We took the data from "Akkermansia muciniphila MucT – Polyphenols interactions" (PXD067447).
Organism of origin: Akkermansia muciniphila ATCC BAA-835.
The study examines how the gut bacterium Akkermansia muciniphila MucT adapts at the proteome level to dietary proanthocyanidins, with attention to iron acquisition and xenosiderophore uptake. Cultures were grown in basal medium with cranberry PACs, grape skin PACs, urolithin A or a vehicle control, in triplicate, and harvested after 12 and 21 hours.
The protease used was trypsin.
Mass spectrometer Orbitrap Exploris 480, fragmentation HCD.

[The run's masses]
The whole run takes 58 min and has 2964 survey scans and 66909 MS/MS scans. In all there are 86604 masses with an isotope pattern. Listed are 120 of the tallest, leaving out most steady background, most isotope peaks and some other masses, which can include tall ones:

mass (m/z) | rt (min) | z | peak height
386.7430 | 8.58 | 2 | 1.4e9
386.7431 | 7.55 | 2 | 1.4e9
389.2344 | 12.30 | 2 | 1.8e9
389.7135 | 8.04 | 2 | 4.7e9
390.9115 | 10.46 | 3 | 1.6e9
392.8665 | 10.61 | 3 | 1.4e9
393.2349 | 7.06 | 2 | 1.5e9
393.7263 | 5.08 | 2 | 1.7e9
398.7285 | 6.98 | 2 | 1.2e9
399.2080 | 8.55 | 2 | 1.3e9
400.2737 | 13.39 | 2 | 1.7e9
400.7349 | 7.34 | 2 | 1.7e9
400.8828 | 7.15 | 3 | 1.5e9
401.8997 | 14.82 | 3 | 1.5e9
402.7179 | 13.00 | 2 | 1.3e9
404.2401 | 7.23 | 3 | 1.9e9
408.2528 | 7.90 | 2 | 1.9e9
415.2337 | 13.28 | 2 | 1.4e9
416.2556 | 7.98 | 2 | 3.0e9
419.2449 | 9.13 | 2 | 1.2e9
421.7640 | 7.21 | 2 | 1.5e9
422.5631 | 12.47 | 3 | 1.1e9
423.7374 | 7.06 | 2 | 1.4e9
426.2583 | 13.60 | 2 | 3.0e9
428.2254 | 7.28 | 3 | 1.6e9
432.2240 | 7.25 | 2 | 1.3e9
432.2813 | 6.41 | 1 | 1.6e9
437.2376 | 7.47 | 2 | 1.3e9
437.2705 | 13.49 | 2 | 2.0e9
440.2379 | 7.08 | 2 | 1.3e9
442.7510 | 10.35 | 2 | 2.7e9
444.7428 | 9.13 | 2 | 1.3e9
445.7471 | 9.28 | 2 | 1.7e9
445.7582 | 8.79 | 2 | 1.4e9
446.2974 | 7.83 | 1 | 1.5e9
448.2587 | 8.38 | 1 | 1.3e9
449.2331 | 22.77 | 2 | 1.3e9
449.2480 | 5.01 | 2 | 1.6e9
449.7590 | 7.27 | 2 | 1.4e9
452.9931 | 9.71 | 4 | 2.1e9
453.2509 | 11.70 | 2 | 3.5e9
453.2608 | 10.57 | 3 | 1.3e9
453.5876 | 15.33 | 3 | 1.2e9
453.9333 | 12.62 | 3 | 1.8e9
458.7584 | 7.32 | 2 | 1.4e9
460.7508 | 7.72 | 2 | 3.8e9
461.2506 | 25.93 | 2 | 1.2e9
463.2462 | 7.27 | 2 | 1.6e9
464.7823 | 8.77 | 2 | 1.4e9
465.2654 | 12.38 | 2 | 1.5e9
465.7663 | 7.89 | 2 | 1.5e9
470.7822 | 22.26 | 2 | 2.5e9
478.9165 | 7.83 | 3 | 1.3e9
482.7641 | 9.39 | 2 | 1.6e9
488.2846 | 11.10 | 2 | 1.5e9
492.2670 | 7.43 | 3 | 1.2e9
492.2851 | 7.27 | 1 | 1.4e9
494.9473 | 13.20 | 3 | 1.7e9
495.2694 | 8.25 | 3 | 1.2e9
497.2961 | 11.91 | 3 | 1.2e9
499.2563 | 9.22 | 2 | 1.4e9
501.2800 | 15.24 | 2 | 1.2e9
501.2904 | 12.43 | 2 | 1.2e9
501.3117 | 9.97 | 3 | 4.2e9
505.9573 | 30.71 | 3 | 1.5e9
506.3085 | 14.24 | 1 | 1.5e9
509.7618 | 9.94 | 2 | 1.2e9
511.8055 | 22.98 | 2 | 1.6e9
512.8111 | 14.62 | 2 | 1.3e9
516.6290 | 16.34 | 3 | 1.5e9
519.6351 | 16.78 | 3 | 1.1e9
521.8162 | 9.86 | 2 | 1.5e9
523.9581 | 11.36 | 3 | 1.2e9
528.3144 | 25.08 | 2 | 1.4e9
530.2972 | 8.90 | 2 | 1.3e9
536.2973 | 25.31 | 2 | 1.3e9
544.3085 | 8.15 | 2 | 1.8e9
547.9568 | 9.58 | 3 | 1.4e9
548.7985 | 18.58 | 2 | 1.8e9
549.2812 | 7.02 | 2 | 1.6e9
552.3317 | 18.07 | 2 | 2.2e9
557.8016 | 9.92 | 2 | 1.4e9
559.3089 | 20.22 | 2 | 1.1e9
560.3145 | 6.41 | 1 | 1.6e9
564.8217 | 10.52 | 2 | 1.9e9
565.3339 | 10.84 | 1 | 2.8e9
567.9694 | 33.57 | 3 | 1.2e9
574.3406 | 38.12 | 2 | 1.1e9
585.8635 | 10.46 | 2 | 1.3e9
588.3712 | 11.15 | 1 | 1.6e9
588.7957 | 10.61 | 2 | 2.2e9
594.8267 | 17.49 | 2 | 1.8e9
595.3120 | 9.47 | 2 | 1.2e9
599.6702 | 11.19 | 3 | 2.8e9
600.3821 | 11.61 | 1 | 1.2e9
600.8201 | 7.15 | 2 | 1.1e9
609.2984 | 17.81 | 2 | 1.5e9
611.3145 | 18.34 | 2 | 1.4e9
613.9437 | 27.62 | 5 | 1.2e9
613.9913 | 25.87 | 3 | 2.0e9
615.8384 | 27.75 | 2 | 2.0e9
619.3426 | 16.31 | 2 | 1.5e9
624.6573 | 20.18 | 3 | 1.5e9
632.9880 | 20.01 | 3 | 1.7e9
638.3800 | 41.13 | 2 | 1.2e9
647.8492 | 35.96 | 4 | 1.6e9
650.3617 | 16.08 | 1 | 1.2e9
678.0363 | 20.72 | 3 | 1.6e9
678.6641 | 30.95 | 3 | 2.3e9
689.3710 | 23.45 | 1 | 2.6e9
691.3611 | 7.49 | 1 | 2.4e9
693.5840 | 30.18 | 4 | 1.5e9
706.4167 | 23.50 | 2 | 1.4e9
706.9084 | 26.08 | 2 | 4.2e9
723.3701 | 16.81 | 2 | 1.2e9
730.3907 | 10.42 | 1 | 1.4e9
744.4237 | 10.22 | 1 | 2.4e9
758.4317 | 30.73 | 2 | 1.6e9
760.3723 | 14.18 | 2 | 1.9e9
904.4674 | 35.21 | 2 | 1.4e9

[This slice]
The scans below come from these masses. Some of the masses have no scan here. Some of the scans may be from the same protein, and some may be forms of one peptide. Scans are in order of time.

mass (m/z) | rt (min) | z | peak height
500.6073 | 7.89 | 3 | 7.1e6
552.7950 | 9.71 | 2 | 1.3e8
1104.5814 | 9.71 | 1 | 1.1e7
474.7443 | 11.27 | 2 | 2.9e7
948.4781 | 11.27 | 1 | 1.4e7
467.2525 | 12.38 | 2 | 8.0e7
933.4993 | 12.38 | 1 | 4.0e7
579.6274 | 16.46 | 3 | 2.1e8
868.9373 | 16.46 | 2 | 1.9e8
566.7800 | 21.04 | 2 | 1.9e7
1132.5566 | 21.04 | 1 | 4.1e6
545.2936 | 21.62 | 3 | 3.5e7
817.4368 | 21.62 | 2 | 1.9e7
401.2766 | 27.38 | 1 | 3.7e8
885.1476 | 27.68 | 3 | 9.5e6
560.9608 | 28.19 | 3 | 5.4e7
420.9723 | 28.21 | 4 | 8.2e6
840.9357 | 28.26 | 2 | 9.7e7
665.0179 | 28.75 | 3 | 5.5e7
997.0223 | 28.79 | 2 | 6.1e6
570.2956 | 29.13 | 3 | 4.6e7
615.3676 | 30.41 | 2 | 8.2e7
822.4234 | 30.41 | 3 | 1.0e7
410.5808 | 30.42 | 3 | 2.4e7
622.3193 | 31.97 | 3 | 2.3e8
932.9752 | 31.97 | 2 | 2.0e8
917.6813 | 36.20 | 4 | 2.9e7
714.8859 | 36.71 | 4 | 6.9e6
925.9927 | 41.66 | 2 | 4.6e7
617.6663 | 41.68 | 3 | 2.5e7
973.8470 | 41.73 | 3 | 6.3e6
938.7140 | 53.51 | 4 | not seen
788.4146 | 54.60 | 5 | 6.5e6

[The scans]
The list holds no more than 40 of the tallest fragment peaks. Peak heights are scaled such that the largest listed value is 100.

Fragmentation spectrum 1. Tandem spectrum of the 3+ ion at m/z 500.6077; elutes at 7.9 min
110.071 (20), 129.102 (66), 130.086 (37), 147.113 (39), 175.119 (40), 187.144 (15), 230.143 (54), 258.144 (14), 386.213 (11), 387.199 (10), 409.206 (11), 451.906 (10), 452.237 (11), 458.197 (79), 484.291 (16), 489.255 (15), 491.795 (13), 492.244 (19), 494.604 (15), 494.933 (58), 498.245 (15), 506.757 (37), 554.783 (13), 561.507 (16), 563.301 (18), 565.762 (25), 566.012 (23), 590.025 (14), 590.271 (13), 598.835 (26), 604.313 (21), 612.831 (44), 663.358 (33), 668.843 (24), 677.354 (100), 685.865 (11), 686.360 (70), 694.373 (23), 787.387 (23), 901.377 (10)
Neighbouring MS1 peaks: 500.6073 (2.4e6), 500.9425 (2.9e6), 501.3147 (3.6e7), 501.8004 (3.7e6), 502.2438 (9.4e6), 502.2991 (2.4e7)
Ranking: {"KFGRHDRDIVEK": "90%"}
From: ABC transporter related (Amuc_0055, B2ULB2)
Fragment assignments:
- y1, 147.113
- y11²⁺, 686.360
- b8²⁺, 506.757
- b9²⁺, 563.301
- b10²⁺, 612.831
- b11²⁺, 677.354
- y1-H2O, 129.102
- y1-NH3, 130.086
- y2-H2O, 258.144
- b8-NH3²⁺, 498.245
- b9-NH3²⁺, 554.783
- b11-NH3²⁺, 668.843
- precursor-H2O³⁺, 494.604
- precursor-NH3³⁺, 494.933
- int RDIV, 484.291
- immonium H, 110.071

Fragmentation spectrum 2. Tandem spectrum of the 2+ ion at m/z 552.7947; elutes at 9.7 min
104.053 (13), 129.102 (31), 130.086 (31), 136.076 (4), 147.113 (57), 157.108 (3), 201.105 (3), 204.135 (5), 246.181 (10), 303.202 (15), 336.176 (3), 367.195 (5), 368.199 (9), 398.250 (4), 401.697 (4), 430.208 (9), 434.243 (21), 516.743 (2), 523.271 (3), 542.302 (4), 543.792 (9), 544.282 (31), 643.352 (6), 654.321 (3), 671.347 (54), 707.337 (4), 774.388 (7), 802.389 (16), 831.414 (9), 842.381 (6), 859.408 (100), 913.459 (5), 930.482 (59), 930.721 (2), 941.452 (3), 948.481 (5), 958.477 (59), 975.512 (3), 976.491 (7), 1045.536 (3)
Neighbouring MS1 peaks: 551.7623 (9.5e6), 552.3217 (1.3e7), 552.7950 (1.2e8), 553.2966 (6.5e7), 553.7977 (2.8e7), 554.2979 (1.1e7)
Ranking: {"RLQSGEMGVK": "99%"}
From: Verru_Chthon cassette protein A (Amuc_0172, B2ULX2)
Fragment assignments:
- y1, 147.113
- y2, 246.181
- y3, 303.202
- y4, 434.243
- y7, 707.337
- y9, 948.481
- b3, 398.250
- b5, 542.302
- b6, 671.347
- b6²⁺, 336.176
- b7, 802.389
- b7²⁺, 401.697
- b8, 859.408
- b8²⁺, 430.208
- b9, 958.477
- y1-H2O, 129.102
- y1-NH3, 130.086
- b6-NH3, 654.321
- b8-NH3, 842.381
- b9-NH3, 941.452
- a6, 643.352
- a7, 774.388
- a8, 831.414
- a9, 930.482
- precursor-H2O²⁺, 543.792
- precursor-NH3²⁺, 544.282
- immonium M, 104.053

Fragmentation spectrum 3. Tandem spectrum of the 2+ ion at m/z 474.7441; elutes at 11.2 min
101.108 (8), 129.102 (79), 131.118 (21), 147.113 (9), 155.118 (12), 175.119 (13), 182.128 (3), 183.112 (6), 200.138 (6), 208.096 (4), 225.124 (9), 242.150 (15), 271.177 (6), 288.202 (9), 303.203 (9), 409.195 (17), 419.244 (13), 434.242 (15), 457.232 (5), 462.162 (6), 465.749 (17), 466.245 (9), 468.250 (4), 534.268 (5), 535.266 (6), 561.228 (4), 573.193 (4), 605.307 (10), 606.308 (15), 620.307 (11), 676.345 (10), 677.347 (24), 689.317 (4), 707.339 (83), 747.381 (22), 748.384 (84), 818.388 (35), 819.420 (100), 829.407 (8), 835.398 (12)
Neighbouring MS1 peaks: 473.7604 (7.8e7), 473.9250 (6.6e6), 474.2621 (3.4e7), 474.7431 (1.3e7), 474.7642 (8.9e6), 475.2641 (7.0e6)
Compared with scan 2, this peptide measures about 156.10 Da lighter. Shared peaks include that scan's y1, y3, y4 and y7. Moved by the same mass: that scan's b3 to 242.150 (b2 here).
Ranking: {"LQSGEMGVK": "99%"}
From: Verru_Chthon cassette protein A (Amuc_0172, B2ULX2)
Fragment assignments:
- y1, 147.113
- y3, 303.203
- y4, 434.242
- y6, 620.307
- y7, 707.339
- y8, 835.398
- b2, 242.150
- y1-H2O, 129.102
- y8-H2O²⁺, 409.195
- b2-NH3, 225.124
- immonium K, 101.108
Looks chimeric with: KAAAADMLR, 2+, precursor 473.76. Ions: y1 175.119, b2 200.138, b3 271.177, y2 288.202, y3 419.244, y4 534.268, y5 605.307, y6 676.345, y7 747.381

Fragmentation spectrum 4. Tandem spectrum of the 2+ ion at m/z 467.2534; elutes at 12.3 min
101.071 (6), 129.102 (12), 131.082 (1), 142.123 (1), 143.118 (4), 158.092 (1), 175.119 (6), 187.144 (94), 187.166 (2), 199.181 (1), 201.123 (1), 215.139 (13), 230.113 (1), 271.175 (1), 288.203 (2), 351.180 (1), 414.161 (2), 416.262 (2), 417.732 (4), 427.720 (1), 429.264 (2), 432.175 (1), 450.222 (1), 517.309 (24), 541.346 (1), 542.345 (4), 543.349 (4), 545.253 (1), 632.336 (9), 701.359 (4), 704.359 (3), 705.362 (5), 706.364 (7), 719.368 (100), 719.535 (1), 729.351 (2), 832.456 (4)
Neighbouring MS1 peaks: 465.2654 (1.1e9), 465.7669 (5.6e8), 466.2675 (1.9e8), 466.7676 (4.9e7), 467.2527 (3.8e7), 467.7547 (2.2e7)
Ranking: {"TLSDTQIR": "99%"}
From: Verru_Chthon cassette protein A (Amuc_0172, B2ULX2)
Fragment assignments:
- y1, 175.119
- y2, 288.203
- y3, 416.262
- y4, 517.309
- y5, 632.336
- y6, 719.368
- y7, 832.456
- b2, 215.139
- y1-NH3, 158.092
- y2-NH3, 271.175
- y6-H2O, 701.359
- y6-H2O²⁺, 351.180
- a2, 187.144
- int LS, 201.123
- int TQ, 230.113
- int SDTQ, 432.175
- immonium Q, 101.071

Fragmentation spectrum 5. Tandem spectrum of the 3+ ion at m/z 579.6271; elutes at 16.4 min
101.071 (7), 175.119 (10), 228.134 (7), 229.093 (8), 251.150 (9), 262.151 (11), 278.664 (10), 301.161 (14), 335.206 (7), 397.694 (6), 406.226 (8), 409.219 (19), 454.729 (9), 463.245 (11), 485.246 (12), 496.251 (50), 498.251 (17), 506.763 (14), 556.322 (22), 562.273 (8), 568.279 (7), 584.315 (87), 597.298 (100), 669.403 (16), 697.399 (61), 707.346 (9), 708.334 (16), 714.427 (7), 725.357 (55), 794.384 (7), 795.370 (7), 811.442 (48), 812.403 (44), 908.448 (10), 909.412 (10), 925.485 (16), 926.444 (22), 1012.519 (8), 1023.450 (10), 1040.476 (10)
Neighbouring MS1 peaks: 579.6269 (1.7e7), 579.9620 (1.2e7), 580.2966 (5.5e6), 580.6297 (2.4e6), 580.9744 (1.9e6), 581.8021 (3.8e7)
Ranking: {"SGRPSVLNNSQTSFSR": "99%"}
From: Verru_Chthon cassette protein A (Amuc_0172, B2ULX2)
Fragment assignments:
- y1, 175.119
- y2, 262.151
- y3, 409.219
- y4, 496.251
- y5, 597.298
- y6, 725.357
- y9, 1040.476
- b3, 301.161
- b5, 485.246
- b6, 584.315
- b7, 697.399
- b8, 811.442
- b8²⁺, 406.226
- b9, 925.485
- b9²⁺, 463.245
- b10, 1012.519
- b10²⁺, 506.763
- y6-H2O, 707.346
- y6-NH3, 708.334
- y7-H2O, 794.384
- y7-NH3, 795.370
- y7-H2O²⁺, 397.694
- y8-NH3, 909.412
- y9-NH3, 1023.450
- y10-H2O²⁺, 568.279
- b9-NH3²⁺, 454.729
- b10-NH3²⁺, 498.251
- b11-NH3²⁺, 562.273
- a6, 556.322
- a7, 669.403
- int LN, 228.134
- int NN, 229.093
- immonium Q, 101.071

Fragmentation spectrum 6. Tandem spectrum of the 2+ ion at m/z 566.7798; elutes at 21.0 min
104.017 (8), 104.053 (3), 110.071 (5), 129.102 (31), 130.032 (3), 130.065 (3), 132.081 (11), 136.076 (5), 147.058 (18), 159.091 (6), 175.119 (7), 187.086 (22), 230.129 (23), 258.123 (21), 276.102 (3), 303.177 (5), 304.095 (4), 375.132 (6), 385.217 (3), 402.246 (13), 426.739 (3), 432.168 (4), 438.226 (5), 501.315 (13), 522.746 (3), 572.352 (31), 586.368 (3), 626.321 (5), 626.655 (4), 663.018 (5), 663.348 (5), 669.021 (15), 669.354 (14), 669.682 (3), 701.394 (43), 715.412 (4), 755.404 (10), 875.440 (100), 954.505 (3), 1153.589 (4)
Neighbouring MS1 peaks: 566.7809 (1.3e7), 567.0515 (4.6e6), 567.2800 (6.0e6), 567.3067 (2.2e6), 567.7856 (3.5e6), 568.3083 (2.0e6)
Ranking: {"AWC(pam)EAVVQR": "90%"}
From: Verru_Chthon cassette protein A (Amuc_0172, B2ULX2)
Fragment assignments:
- y1, 175.119
- y2, 303.177
- y3, 402.246
- y4, 501.315
- y5, 572.352
- y6, 701.394
- y7, 875.440
- y7²⁺, 438.226
- b2, 258.123
- b3, 432.168
- y3-NH3, 385.217
- y8-NH3²⁺, 522.746
- a2, 230.129
- int C(pam)E-CO, 276.102
- int C(pam)E, 304.095
- int C(pam)EA, 375.132
- immonium W, 159.091

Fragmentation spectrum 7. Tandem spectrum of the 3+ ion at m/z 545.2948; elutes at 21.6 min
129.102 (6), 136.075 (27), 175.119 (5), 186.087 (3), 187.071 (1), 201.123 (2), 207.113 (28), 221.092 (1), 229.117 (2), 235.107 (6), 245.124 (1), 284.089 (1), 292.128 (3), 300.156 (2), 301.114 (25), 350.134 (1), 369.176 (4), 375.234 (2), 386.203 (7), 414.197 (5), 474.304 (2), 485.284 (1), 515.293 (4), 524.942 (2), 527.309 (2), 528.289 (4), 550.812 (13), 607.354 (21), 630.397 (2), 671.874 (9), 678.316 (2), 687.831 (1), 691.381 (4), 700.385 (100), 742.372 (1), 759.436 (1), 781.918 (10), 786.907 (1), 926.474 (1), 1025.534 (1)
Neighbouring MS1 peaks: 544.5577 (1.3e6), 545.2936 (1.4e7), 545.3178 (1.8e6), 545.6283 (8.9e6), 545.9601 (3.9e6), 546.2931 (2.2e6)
Ranking: {"AYGELANREGVVLSR": "99%"}
From: Verru_Chthon cassette protein A (Amuc_0172, B2ULX2)
Fragment assignments:
- y1, 175.119
- y3, 375.234
- y4, 474.304
- y6, 630.397
- y7, 759.436
- y9²⁺, 515.293
- y10²⁺, 550.812
- y11²⁺, 607.354
- y12²⁺, 671.874
- y13²⁺, 700.385
- y14²⁺, 781.918
- b2, 235.107
- b3, 292.128
- y2-NH3, 245.124
- y13-H2O²⁺, 691.381
- a2, 207.113
- int AN, 186.087
- int GE, 187.071
- int LS, 201.123
- int YG, 221.092
- int GEL, 300.156
- int YGE, 350.134
- immonium Y, 136.075

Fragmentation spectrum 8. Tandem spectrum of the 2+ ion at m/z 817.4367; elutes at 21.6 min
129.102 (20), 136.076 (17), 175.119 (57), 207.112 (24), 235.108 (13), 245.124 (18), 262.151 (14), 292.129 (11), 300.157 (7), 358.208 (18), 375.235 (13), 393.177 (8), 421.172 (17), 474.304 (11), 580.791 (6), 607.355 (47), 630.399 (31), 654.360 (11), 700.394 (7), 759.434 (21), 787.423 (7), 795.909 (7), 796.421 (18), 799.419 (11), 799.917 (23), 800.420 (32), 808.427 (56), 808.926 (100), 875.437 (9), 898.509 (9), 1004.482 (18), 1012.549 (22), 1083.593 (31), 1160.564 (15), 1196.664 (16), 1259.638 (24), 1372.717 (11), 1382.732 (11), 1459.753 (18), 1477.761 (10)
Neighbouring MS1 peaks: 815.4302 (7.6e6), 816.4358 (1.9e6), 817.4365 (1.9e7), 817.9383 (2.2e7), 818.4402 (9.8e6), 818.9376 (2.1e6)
The same neutral mass as scan 7, in a different charge state and at about the same time. The peaks in common include that scan's b3, y1, y3, y4, y6, y7, y11²⁺ and y13²⁺.
Ranking: {"AYGELANREGVVLSR": "99%"}
From: Verru_Chthon cassette protein A (Amuc_0172, B2ULX2)
Fragment assignments:
- y1, 175.119
- y2, 262.151
- y3, 375.235
- y4, 474.304
- y6, 630.399
- y7, 759.434
- y11²⁺, 607.355
- y13²⁺, 700.394
- b2, 235.108
- b3, 292.129
- b4, 421.172
- b8, 875.437
- b9, 1004.482
- b11, 1160.564
- b11²⁺, 580.791
- b12, 1259.638
- b13, 1372.717
- b14, 1459.753
- y2-NH3, 245.124
- y3-NH3, 358.208
- y8-NH3, 898.509
- y9-NH3, 1012.549
- y10-NH3, 1083.593
- y11-NH3, 1196.664
- y13-NH3, 1382.732
- a2, 207.112
- a4, 393.177
- precursor-H2O²⁺, 808.427
- precursor-NH3²⁺, 808.926
- int GEL, 300.157
- immonium Y, 136.076

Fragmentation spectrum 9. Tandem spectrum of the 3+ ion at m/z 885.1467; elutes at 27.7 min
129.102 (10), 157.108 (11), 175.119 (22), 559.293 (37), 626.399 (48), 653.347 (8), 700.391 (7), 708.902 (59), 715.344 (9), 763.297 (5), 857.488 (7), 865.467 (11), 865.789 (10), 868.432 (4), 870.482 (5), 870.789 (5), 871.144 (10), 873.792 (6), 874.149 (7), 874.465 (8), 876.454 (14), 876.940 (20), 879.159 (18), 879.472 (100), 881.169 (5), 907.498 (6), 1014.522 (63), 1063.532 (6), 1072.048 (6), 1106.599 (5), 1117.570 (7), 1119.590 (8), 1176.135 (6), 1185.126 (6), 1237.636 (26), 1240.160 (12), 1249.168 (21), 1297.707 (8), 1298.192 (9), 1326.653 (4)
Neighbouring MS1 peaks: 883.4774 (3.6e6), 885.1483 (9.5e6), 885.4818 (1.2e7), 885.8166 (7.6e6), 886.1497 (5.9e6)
Ranking: {"RKILYSRSGRPSVLNNSQTSFSR": "60%"}
From: Verru_Chthon cassette protein A (Amuc_0172, B2ULX2), if the peptide is right
Fragment assignments:
- y1, 175.119
- y19²⁺, 1072.048
- y21²⁺, 1185.126
- y22²⁺, 1249.168
- b22²⁺, 1240.160
- y1-H2O, 157.108
- y19-NH3²⁺, 1063.532
- precursor-NH3³⁺, 879.472

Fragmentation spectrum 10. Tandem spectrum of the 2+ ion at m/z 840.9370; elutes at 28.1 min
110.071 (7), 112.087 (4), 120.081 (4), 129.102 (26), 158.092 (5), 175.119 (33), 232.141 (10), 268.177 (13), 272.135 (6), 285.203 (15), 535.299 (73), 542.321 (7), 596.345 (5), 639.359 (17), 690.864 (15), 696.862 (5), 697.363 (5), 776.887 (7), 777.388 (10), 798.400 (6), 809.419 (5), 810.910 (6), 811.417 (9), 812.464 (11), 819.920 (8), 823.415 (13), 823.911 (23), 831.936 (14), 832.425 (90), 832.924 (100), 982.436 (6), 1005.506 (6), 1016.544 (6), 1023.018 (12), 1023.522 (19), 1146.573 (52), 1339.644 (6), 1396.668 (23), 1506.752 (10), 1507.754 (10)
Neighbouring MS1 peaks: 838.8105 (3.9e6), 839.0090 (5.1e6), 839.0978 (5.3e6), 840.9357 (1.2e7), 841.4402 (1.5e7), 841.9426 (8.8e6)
Ranking: {"KRGPFLNMSDFVNR": "99%"}
From: Verru_Chthon cassette protein A (Amuc_0172, B2ULX2)
Fragment assignments:
- y1, 175.119
- y4, 535.299
- y8, 982.436
- y11, 1339.644
- y12, 1396.668
- y13²⁺, 776.887
- b2, 285.203
- b10, 1146.573
- b12²⁺, 696.862
- b13, 1506.752
- y1-NH3, 158.092
- y2-NH3, 272.135
- b2-NH3, 268.177
- precursor-H2O²⁺, 831.936
- precursor-NH3²⁺, 832.425
- immonium R-NH3, 112.087
- immonium F, 120.081
- b12²⁺+i, 697.363
- y13²⁺+i, 777.388
- precursor-NH3²⁺+i, 832.924
- b13+i, 1507.754

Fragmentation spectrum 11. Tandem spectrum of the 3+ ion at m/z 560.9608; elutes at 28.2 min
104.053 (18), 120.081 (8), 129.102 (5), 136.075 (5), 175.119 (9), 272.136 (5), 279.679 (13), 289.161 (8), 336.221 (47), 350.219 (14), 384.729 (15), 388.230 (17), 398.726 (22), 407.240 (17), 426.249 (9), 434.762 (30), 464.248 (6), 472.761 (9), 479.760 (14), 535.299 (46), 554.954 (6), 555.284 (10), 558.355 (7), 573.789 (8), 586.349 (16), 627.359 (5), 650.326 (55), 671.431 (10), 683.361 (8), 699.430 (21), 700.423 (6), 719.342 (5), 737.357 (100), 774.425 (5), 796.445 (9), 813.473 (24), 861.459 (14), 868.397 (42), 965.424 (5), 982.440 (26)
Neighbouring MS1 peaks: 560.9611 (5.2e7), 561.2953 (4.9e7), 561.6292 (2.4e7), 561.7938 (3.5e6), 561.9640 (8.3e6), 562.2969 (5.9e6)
Same neutral mass as scan 10, at another charge and at about the same time. Recurring here: that scan's y1, y4 and y8.
Ranking: {"KRGPFLNMSDFVNR": "99%"}
From: Verru_Chthon cassette protein A (Amuc_0172, B2ULX2)
Fragment assignments:
- y1, 175.119
- y2, 289.161
- y3, 388.230
- y4, 535.299
- y5, 650.326
- y6, 737.357
- y7, 868.397
- y8, 982.440
- b5, 586.349
- b6, 699.430
- b6²⁺, 350.219
- b7, 813.473
- b7²⁺, 407.240
- b8²⁺, 472.761
- b10²⁺, 573.789
- y2-NH3, 272.136
- y6-H2O, 719.342
- b7-NH3, 796.445
- b7-NH3²⁺, 398.726
- b8-NH3²⁺, 464.248
- a5, 558.355
- a6, 671.431
- precursor-H2O³⁺, 554.954
- precursor-NH3³⁺, 555.284
- immonium M, 104.053
- immonium F, 120.081

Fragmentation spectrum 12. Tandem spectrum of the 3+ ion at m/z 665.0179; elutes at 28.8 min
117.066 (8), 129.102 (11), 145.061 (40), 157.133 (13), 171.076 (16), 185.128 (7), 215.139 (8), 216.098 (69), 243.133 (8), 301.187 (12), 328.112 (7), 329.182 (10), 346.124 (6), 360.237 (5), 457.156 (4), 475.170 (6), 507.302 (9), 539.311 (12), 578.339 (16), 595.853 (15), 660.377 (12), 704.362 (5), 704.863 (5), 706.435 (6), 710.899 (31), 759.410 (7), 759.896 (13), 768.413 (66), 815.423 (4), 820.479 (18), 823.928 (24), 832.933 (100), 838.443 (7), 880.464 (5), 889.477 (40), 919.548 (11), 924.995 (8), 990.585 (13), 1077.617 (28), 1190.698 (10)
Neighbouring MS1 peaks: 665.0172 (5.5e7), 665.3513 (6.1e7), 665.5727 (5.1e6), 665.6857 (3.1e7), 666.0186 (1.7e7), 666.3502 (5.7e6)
Ranking: {"SGALEDTELSAVNKAFGRK": "99%"}
From: Verru_Chthon cassette protein A (Amuc_0172, B2ULX2)
Fragment assignments:
- y3, 360.237
- y4, 507.302
- y5, 578.339
- y6, 706.435
- y7, 820.479
- y8, 919.548
- y9, 990.585
- y10, 1077.617
- y10²⁺, 539.311
- y11, 1190.698
- y11²⁺, 595.853
- y12²⁺, 660.377
- y13²⁺, 710.899
- y14²⁺, 768.413
- y15²⁺, 832.933
- y16²⁺, 889.477
- y17²⁺, 924.995
- b2, 145.061
- b3, 216.098
- b4, 329.182
- y1-H2O, 129.102
- y14-H2O²⁺, 759.410
- y14-NH3²⁺, 759.896
- y15-H2O²⁺, 823.928
- y16-H2O²⁺, 880.464
- a2, 117.066
- a4, 301.187
- int AL-CO, 157.133
- int AL, 185.128
- int LE-CO, 215.139
- int LE, 243.133
- int EDT-H2O, 328.112
- int EDT, 346.124
- int EDTE, 475.170

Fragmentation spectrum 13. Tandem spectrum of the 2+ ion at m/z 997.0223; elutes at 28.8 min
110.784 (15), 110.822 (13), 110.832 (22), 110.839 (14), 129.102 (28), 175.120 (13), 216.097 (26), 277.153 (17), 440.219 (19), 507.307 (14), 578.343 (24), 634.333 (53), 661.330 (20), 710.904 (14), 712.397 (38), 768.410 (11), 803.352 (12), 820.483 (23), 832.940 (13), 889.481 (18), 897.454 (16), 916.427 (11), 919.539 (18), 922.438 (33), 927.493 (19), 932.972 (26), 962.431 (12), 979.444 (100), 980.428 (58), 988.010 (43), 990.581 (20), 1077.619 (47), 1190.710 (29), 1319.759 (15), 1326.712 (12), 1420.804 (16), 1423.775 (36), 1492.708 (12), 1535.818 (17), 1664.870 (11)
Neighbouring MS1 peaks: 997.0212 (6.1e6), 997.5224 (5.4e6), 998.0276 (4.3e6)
The same neutral mass as scan 12, in a different charge state and at about the same time. The peaks in common include that scan's y8, y9, y10, y11, y13²⁺, y14²⁺, y15²⁺ and y16²⁺.
Ranking: {"SGALEDTELSAVNKAFGRK": "99%"}
From: Verru_Chthon cassette protein A (Amuc_0172, B2ULX2)
Fragment assignments:
- y4, 507.307
- y5, 578.343
- y7, 820.483
- y8, 919.539
- y9, 990.581
- y10, 1077.619
- y11, 1190.710
- y12, 1319.759
- y13, 1420.804
- y13²⁺, 710.904
- y14, 1535.818
- y14²⁺, 768.410
- y15, 1664.870
- y15²⁺, 832.940
- y16²⁺, 889.481
- b3, 216.097
- b8, 803.352
- b9, 916.427
- y1-H2O, 129.102
- b5-H2O, 440.219
- precursor-H2O²⁺, 988.010

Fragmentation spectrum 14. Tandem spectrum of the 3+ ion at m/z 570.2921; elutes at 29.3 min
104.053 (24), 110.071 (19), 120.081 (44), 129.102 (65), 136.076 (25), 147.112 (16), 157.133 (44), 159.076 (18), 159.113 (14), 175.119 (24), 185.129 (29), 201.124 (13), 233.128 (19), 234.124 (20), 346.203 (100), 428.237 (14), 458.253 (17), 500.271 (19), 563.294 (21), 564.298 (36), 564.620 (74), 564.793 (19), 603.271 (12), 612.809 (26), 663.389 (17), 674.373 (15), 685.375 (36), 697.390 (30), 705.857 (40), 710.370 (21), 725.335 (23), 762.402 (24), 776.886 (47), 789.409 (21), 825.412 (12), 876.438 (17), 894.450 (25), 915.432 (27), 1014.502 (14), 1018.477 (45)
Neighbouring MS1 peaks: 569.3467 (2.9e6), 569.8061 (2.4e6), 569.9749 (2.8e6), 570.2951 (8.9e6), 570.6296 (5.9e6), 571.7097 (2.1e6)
Ranking: {"RGPFLNMSDFVNRR": "90%"}
From: Verru_Chthon cassette protein A (Amuc_0172, B2ULX2)
Fragment assignments:
- y1, 175.119
- y5²⁺, 346.203
- y13²⁺, 776.886
- b4, 458.253
- b6, 685.375
- b9, 1018.477
- y3-NH3, 428.237
- y5-NH3, 674.373
- y6-NH3, 789.409
- y7-NH3, 876.438
- precursor-H2O³⁺, 564.298
- precursor-NH3³⁺, 564.620
- immonium M, 104.053
- immonium F, 120.081

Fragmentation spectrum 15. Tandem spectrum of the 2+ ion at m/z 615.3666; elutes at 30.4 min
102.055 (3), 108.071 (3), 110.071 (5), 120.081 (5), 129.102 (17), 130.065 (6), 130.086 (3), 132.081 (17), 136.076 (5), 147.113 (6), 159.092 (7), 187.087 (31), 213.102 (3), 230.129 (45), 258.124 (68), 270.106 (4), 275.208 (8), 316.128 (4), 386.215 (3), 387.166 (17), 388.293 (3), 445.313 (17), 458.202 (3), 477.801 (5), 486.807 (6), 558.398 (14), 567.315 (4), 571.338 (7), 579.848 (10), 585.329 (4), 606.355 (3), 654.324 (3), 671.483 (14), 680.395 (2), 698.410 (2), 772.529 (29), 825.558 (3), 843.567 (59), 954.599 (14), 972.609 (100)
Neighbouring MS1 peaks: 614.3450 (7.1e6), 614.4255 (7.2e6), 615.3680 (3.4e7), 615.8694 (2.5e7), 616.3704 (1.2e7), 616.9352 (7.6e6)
Ranking: {"AWEATLLGLKK": "99%"}
From: Verru_Chthon cassette protein A (Amuc_0172, B2ULX2)
Fragment assignments:
- y1, 147.113
- y2, 275.208
- y3, 388.293
- y4, 445.313
- y5, 558.398
- y6, 671.483
- y7, 772.529
- y8, 843.567
- y9, 972.609
- y9²⁺, 486.807
- y10²⁺, 579.848
- b2, 258.124
- b3, 387.166
- b4, 458.202
- y1-H2O, 129.102
- y1-NH3, 130.086
- y8-H2O, 825.558
- y9-H2O, 954.599
- y9-H2O²⁺, 477.801
- y10-NH3²⁺, 571.338
- b6-H2O, 654.324
- a2, 230.129
- precursor-H2O²⁺, 606.355
- int WE, 316.128
- immonium E, 102.055
- immonium W, 159.092

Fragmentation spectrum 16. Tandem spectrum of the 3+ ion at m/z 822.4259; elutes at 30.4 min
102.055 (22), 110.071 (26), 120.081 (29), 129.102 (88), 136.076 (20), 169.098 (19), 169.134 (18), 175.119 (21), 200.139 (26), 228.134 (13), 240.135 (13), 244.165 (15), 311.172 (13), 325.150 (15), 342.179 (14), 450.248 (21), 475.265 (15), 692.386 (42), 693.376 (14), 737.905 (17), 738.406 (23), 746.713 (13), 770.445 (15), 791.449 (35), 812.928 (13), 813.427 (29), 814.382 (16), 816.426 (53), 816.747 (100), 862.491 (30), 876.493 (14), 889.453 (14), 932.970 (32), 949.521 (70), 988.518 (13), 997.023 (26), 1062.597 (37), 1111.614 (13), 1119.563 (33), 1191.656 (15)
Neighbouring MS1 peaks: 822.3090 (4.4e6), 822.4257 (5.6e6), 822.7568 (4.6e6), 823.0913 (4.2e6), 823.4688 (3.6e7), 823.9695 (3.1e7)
Ranking: {"QVNMKSGALEDTELSAVNKAFGR": "90%"}
From: Verru_Chthon cassette protein A (Amuc_0172, B2ULX2)
Fragment assignments:
- y1, 175.119
- y4, 450.248
- y6, 692.386
- y7, 791.449
- y8, 862.491
- y9, 949.521
- y9²⁺, 475.265
- y10, 1062.597
- y11, 1191.656
- y17²⁺, 889.453
- y18²⁺, 932.970
- y19²⁺, 997.023
- y21²⁺, 1119.563
- y21³⁺, 746.713
- b2, 228.134
- b3, 342.179
- y19-NH3²⁺, 988.518
- b3-NH3, 325.150
- a2, 200.139
- precursor-H2O³⁺, 816.426
- precursor-NH3³⁺, 816.747
- immonium E, 102.055
- immonium F, 120.081

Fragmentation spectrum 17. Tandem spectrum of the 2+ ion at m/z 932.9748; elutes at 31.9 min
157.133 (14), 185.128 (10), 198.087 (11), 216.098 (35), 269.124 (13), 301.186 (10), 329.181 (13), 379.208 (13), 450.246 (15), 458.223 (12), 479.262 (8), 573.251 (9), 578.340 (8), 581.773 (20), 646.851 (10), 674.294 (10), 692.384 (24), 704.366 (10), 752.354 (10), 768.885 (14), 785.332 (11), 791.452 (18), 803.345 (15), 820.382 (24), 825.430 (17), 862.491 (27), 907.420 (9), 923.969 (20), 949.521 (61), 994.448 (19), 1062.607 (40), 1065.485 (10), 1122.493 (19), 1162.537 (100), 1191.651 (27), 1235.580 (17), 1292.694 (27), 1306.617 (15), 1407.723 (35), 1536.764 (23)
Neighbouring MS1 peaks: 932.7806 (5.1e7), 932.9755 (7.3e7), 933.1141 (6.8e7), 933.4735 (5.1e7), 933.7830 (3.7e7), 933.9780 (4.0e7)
Relative to scan 13, this peptide measures about 128.10 Da lighter. Shared peaks include that scan's b3 and b8. Shifted by that mass: that scan's y4 to 379.208 (y3 here), y5 to 450.246 (y4 here), y7 to 692.384 (y6 here), y8 to 791.452 (y7 here), y9 to 862.491 (y8 here).
Ranking: {"SGALEDTELSAVNKAFGR": "99%"}
From: Verru_Chthon cassette protein A (Amuc_0172, B2ULX2)
Fragment assignments:
- y3, 379.208
- y4, 450.246
- y5, 578.340
- y6, 692.384
- y7, 791.452
- y8, 862.491
- y9, 949.521
- y10, 1062.607
- y11, 1191.651
- y12, 1292.694
- y12²⁺, 646.851
- y13, 1407.723
- y13²⁺, 704.366
- y14, 1536.764
- y14²⁺, 768.885
- y15²⁺, 825.430
- b3, 216.098
- b4, 329.181
- b5, 458.223
- b6, 573.251
- b7, 674.294
- b8, 803.345
- b3-H2O, 198.087
- b8-H2O, 785.332
- a4, 301.186
- precursor-H2O²⁺, 923.969
Looks chimeric with: ALGYMEKPCEIAQSIPASSPEDFNAK, 3+, precursor 932.78. Ions: b2 185.128, y4 479.262, y7 820.382, y8 907.420, y9 994.448, y10 1065.485, b10 1122.493, y11 1162.537, b11 1235.580, b12 1306.617

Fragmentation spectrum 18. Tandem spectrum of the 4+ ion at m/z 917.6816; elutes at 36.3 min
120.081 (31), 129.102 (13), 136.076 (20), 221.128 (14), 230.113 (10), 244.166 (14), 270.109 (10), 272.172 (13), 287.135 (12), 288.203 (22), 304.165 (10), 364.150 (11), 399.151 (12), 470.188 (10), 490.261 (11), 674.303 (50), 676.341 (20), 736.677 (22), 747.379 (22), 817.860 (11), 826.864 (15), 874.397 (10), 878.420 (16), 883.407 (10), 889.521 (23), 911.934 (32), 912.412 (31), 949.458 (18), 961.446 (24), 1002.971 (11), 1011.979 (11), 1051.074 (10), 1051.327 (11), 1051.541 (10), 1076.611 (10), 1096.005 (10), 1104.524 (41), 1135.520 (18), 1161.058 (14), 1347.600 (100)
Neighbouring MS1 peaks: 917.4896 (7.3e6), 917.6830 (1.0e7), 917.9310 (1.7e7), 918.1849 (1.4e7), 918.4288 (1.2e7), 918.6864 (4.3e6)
Ranking: {"FGVASSDKSHVDDYGSIGVTQGIPDGEAMAWSDLR": "90%"}
From: Verru_Chthon cassette protein A (Amuc_0172, B2ULX2)
Fragment assignments:
- y2, 288.203
- y4, 490.261
- y5, 676.341
- y6, 747.379
- y7, 878.420
- y8, 949.458
- y10, 1135.520
- y12, 1347.600
- y12²⁺, 674.303
- b3, 304.165
- b16²⁺, 826.864
- b17²⁺, 883.407
- b19²⁺, 961.446
- b20²⁺, 1011.979
- b22²⁺, 1104.524
- b22³⁺, 736.677
- b23²⁺, 1161.058
- b16-H2O²⁺, 817.860
- b17-H2O²⁺, 874.397
- b20-H2O²⁺, 1002.971
- b22-NH3²⁺, 1096.005
- int TQ, 230.113
- int PDG, 270.109
- int TQG, 287.135
- int PDGE, 399.151
- int PDGEA, 470.188
- immonium F, 120.081
- immonium Y, 136.076

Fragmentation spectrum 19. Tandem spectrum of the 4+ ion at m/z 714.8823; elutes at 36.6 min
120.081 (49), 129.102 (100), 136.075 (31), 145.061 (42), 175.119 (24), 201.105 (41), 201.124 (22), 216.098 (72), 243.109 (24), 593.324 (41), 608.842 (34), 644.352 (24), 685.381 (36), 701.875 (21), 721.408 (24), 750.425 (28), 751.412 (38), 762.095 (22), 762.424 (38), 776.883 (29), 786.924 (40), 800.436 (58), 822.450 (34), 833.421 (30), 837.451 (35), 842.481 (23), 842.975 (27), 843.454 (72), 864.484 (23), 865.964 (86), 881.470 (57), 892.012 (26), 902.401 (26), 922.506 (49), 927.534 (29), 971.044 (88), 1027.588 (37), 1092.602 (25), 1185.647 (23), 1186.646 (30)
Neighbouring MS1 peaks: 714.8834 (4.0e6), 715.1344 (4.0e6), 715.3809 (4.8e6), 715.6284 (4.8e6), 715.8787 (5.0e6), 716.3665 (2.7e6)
Compared with scan 12, the neutral mass is about 863.47 Da heavier. Recurring here: scan 12's b2 and b3. Moved by the same mass, divided by the ion's charge: that scan's y10²⁺ to 971.044 (y17²⁺ here), y11²⁺ to 1027.588 (y18²⁺ here).
Ranking: {"SGALEDTELSAVNKAFGRKFNIVSFR": "90%"}
From: Verru_Chthon cassette protein A (Amuc_0172, B2ULX2)
Fragment assignments:
- y1, 175.119
- y12²⁺, 721.408
- y14²⁺, 842.481
- y15²⁺, 892.012
- y16²⁺, 927.534
- y17²⁺, 971.044
- y18²⁺, 1027.588
- y20³⁺, 762.095
- y21³⁺, 800.436
- y22³⁺, 843.454
- b2, 145.061
- b3, 216.098
- y7-H2O, 864.484
- int LS, 201.124
- immonium F, 120.081
- y20³⁺+i, 762.424
- y14²⁺+i, 842.975

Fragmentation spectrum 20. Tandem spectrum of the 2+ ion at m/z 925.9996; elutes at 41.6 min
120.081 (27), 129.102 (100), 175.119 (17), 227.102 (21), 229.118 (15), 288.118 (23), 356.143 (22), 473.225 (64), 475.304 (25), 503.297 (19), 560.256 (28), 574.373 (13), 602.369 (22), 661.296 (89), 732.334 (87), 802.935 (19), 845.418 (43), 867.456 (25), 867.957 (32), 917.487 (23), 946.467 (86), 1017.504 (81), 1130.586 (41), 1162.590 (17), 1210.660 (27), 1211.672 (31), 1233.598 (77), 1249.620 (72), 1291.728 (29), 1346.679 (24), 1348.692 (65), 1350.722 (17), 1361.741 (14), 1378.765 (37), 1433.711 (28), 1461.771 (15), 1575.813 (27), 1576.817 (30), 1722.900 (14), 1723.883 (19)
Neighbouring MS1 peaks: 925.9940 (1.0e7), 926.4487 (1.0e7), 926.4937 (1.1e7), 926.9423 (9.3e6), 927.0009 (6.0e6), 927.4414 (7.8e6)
Ranking: {"KFNIVSFRWLSPEEV": "99%"}
From: Verru_Chthon cassette protein A (Amuc_0172, B2ULX2)
Fragment assignments:
- y4, 473.225
- y5, 560.256
- y9, 1162.590
- y10, 1249.620
- y11, 1348.692
- y12, 1461.771
- y13, 1575.813
- y14, 1722.900
- b4, 503.297
- b5, 602.369
- b10, 1291.728
- b11, 1378.765
- b13²⁺, 802.935
- b14²⁺, 867.456
- y2-H2O, 229.118
- b11-NH3, 1361.741
- a4, 475.304
- a5, 574.373
- precursor-NH3²⁺, 917.487
- int PEE, 356.143
- immonium F, 120.081
- b14²⁺+i, 867.957
- y13+i, 1576.817
Looks chimeric with: GETMSLCLATLAPMEER, 2+, precursor 926.44. Ions: y1 175.119, b3 288.118, y5 661.296, y6 732.334, y7 845.418, y8 946.467, y9 1017.504, y10 1130.586, y11 1233.598, y12 1346.679, y13 1433.711

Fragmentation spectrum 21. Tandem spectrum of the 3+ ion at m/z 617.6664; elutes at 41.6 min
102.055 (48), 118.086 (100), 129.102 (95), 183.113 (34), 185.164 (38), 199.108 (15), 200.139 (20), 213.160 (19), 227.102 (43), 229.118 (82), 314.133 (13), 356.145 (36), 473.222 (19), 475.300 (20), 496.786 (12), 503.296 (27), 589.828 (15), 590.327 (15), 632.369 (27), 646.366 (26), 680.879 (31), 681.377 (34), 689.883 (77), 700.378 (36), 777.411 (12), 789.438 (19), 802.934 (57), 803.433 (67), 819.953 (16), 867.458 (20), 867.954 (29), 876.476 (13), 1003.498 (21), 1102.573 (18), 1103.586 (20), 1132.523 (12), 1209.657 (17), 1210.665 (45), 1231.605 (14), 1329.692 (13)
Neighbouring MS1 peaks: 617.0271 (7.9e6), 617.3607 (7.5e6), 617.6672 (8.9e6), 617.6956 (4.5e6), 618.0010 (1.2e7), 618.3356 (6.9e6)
The same neutral mass as scan 20, at another charge and at about the same time. Shared peaks include that scan's b4, b13²⁺, b14²⁺ and y4.
Ranking: {"KFNIVSFRWLSPEEV": "99%"}
From: Verru_Chthon cassette protein A (Amuc_0172, B2ULX2)
Fragment assignments:
- y1, 118.086
- y4, 473.222
- b4, 503.296
- b8²⁺, 496.786
- b9²⁺, 589.828
- b10²⁺, 646.366
- b11²⁺, 689.883
- b13²⁺, 802.934
- b14²⁺, 867.458
- y2-H2O, 229.118
- y10-H2O, 1231.605
- b11-H2O²⁺, 680.879
- b11-NH3²⁺, 681.377
- a4, 475.300
- int IV-CO, 185.164
- int PE-CO, 199.108
- int IV, 213.160
- int PE, 227.102
- int SPE, 314.133
- int PEE, 356.145
- immonium E, 102.055
- b9²⁺+i, 590.327
- b13²⁺+i, 803.433
- b14²⁺+i, 867.954

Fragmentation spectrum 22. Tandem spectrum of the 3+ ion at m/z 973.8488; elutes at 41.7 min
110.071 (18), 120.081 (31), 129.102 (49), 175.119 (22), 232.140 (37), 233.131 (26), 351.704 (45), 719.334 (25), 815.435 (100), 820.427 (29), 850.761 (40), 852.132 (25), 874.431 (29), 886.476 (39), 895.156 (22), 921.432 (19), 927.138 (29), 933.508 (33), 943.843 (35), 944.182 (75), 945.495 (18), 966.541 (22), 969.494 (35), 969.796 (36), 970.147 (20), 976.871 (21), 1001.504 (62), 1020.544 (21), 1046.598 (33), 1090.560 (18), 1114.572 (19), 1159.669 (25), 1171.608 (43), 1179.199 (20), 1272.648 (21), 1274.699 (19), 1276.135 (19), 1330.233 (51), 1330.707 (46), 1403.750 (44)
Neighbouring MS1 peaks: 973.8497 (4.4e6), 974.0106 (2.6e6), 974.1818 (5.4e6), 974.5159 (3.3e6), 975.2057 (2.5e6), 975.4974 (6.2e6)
Ranking: {"ALAQEAHVLLLDEPFTGLDAPASQSLGR": "99%"}
From: ABC transporter related (Amuc_0055, B2ULB2)
Fragment assignments:
- y1, 175.119
- y2, 232.140
- y8, 815.435
- y9, 886.476
- y10, 1001.504
- y11, 1114.572
- y12, 1171.608
- y13, 1272.648
- b8, 820.427
- b9, 933.508
- b10, 1046.598
- b11, 1159.669
- b12, 1274.699
- b13, 1403.750
- immonium H, 110.071
- immonium F, 120.081

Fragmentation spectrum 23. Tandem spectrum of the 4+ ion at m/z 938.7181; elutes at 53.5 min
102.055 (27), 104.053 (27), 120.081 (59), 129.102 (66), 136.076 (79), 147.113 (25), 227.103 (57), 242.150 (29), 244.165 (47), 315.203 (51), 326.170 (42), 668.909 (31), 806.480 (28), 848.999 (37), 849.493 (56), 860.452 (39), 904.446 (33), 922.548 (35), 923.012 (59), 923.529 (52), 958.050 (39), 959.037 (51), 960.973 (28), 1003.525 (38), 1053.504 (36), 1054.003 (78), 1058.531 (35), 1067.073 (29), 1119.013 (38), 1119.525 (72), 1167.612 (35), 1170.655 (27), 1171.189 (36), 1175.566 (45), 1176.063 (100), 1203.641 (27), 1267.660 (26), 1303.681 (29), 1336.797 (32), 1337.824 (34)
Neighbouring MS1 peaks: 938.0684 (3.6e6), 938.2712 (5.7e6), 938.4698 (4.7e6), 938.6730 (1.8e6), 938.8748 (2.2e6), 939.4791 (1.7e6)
Ranking: {"LQSGEMGVKGALQAAIDESSINSTFDELSDMVIAPK": "60%"}
From: Verru_Chthon cassette protein A (Amuc_0172, B2ULX2), if the peptide is right
Fragment assignments:
- y1, 147.113
- y2, 244.165
- y3, 315.203
- y8, 860.452
- b2, 242.150
- b11, 1058.531
- y1-H2O, 129.102
- immonium E, 102.055
- immonium M, 104.053
- immonium F, 120.081

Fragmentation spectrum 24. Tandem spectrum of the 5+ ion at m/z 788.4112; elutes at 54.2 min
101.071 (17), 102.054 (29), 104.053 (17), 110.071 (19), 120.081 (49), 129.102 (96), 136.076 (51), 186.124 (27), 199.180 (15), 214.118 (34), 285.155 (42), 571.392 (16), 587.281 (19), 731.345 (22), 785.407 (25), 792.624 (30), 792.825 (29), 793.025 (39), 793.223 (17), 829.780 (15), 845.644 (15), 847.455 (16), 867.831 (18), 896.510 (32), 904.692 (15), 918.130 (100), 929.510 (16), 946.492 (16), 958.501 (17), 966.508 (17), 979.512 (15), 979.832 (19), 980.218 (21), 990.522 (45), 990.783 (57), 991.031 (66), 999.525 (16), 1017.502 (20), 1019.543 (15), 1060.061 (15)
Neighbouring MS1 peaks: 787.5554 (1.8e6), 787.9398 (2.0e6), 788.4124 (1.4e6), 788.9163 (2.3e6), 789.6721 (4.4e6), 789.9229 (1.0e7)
Ranking: no reliable match

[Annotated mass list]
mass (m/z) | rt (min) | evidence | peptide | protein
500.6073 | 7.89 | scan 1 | KFGRHDRDIVEK | ABC transporter related (B2ULB2)
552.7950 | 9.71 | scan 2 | RLQSGEMGVK | Verru_Chthon cassette protein A (B2ULX2)
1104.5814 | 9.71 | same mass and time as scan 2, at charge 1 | RLQSGEMGVK | Verru_Chthon cassette protein A (B2ULX2)
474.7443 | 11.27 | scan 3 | LQSGEMGVK | Verru_Chthon cassette protein A (B2ULX2)
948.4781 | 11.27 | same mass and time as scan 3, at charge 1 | LQSGEMGVK | Verru_Chthon cassette protein A (B2ULX2)
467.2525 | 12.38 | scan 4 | TLSDTQIR | Verru_Chthon cassette protein A (B2ULX2)
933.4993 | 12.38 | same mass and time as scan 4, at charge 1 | TLSDTQIR | Verru_Chthon cassette protein A (B2ULX2)
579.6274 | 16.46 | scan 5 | SGRPSVLNNSQTSFSR | Verru_Chthon cassette protein A (B2ULX2)
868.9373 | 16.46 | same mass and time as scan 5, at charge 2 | SGRPSVLNNSQTSFSR | Verru_Chthon cassette protein A (B2ULX2)
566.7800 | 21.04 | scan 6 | AWC(pam)EAVVQR | Verru_Chthon cassette protein A (B2ULX2)
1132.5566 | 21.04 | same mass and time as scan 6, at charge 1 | AWC(pam)EAVVQR | Verru_Chthon cassette protein A (B2ULX2)
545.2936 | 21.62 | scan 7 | AYGELANREGVVLSR | Verru_Chthon cassette protein A (B2ULX2)
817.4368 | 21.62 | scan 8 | AYGELANREGVVLSR | Verru_Chthon cassette protein A (B2ULX2)
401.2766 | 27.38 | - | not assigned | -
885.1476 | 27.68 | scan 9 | RKILYSRSGRPSVLNNSQTSFSR (uncertain) | Verru_Chthon cassette protein A (B2ULX2), if the peptide is right
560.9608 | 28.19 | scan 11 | KRGPFLNMSDFVNR | Verru_Chthon cassette protein A (B2ULX2)
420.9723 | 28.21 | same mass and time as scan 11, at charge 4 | KRGPFLNMSDFVNR | Verru_Chthon cassette protein A (B2ULX2)
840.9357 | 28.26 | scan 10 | KRGPFLNMSDFVNR | Verru_Chthon cassette protein A (B2ULX2)
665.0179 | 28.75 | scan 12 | SGALEDTELSAVNKAFGRK | Verru_Chthon cassette protein A (B2ULX2)
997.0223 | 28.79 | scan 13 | SGALEDTELSAVNKAFGRK | Verru_Chthon cassette protein A (B2ULX2)
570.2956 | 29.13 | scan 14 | RGPFLNMSDFVNRR | Verru_Chthon cassette protein A (B2ULX2)
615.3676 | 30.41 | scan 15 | AWEATLLGLKK | Verru_Chthon cassette protein A (B2ULX2)
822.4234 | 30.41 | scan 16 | QVNMKSGALEDTELSAVNKAFGR | Verru_Chthon cassette protein A (B2ULX2)
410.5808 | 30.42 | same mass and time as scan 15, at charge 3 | AWEATLLGLKK | Verru_Chthon cassette protein A (B2ULX2)
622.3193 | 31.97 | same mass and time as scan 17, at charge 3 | SGALEDTELSAVNKAFGR | Verru_Chthon cassette protein A (B2ULX2)
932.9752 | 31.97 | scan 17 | SGALEDTELSAVNKAFGR | Verru_Chthon cassette protein A (B2ULX2)
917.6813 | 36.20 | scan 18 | FGVASSDKSHVDDYGSIGVTQGIPDGEAMAWSDLR | Verru_Chthon cassette protein A (B2ULX2)
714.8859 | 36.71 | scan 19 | SGALEDTELSAVNKAFGRKFNIVSFR | Verru_Chthon cassette protein A (B2ULX2)
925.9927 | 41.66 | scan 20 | KFNIVSFRWLSPEEV | Verru_Chthon cassette protein A (B2ULX2)
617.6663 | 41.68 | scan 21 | KFNIVSFRWLSPEEV | Verru_Chthon cassette protein A (B2ULX2)
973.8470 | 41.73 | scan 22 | ALAQEAHVLLLDEPFTGLDAPASQSLGR | ABC transporter related (B2ULB2)
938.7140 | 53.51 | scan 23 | LQSGEMGVKGALQAAIDESSINSTFDELSDMVIAPK (uncertain) | Verru_Chthon cassette protein A (B2ULX2), if the peptide is right
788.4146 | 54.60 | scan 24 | not assigned | -

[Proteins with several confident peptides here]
- Scans 1 and 22: 2 peptides of ABC transporter related (Amuc_0055, B2ULB2). These scans cover residues 131-142 and 173-200 of its 266 residues.
- Scans 2, 3, 4, 5, 6, 7, 8, 10, 11, 12, 13, 14, 15, 16, 17, 18, 19, 20 and 21: 15 peptides of Verru_Chthon cassette protein A (Amuc_0172, B2ULX2). These scans cover residues 1039-1049, 1057-1115, 1127-1150, 1222-1245 and 1262-1299 of its 1299 residues. Scans 9 and 23 may belong here too.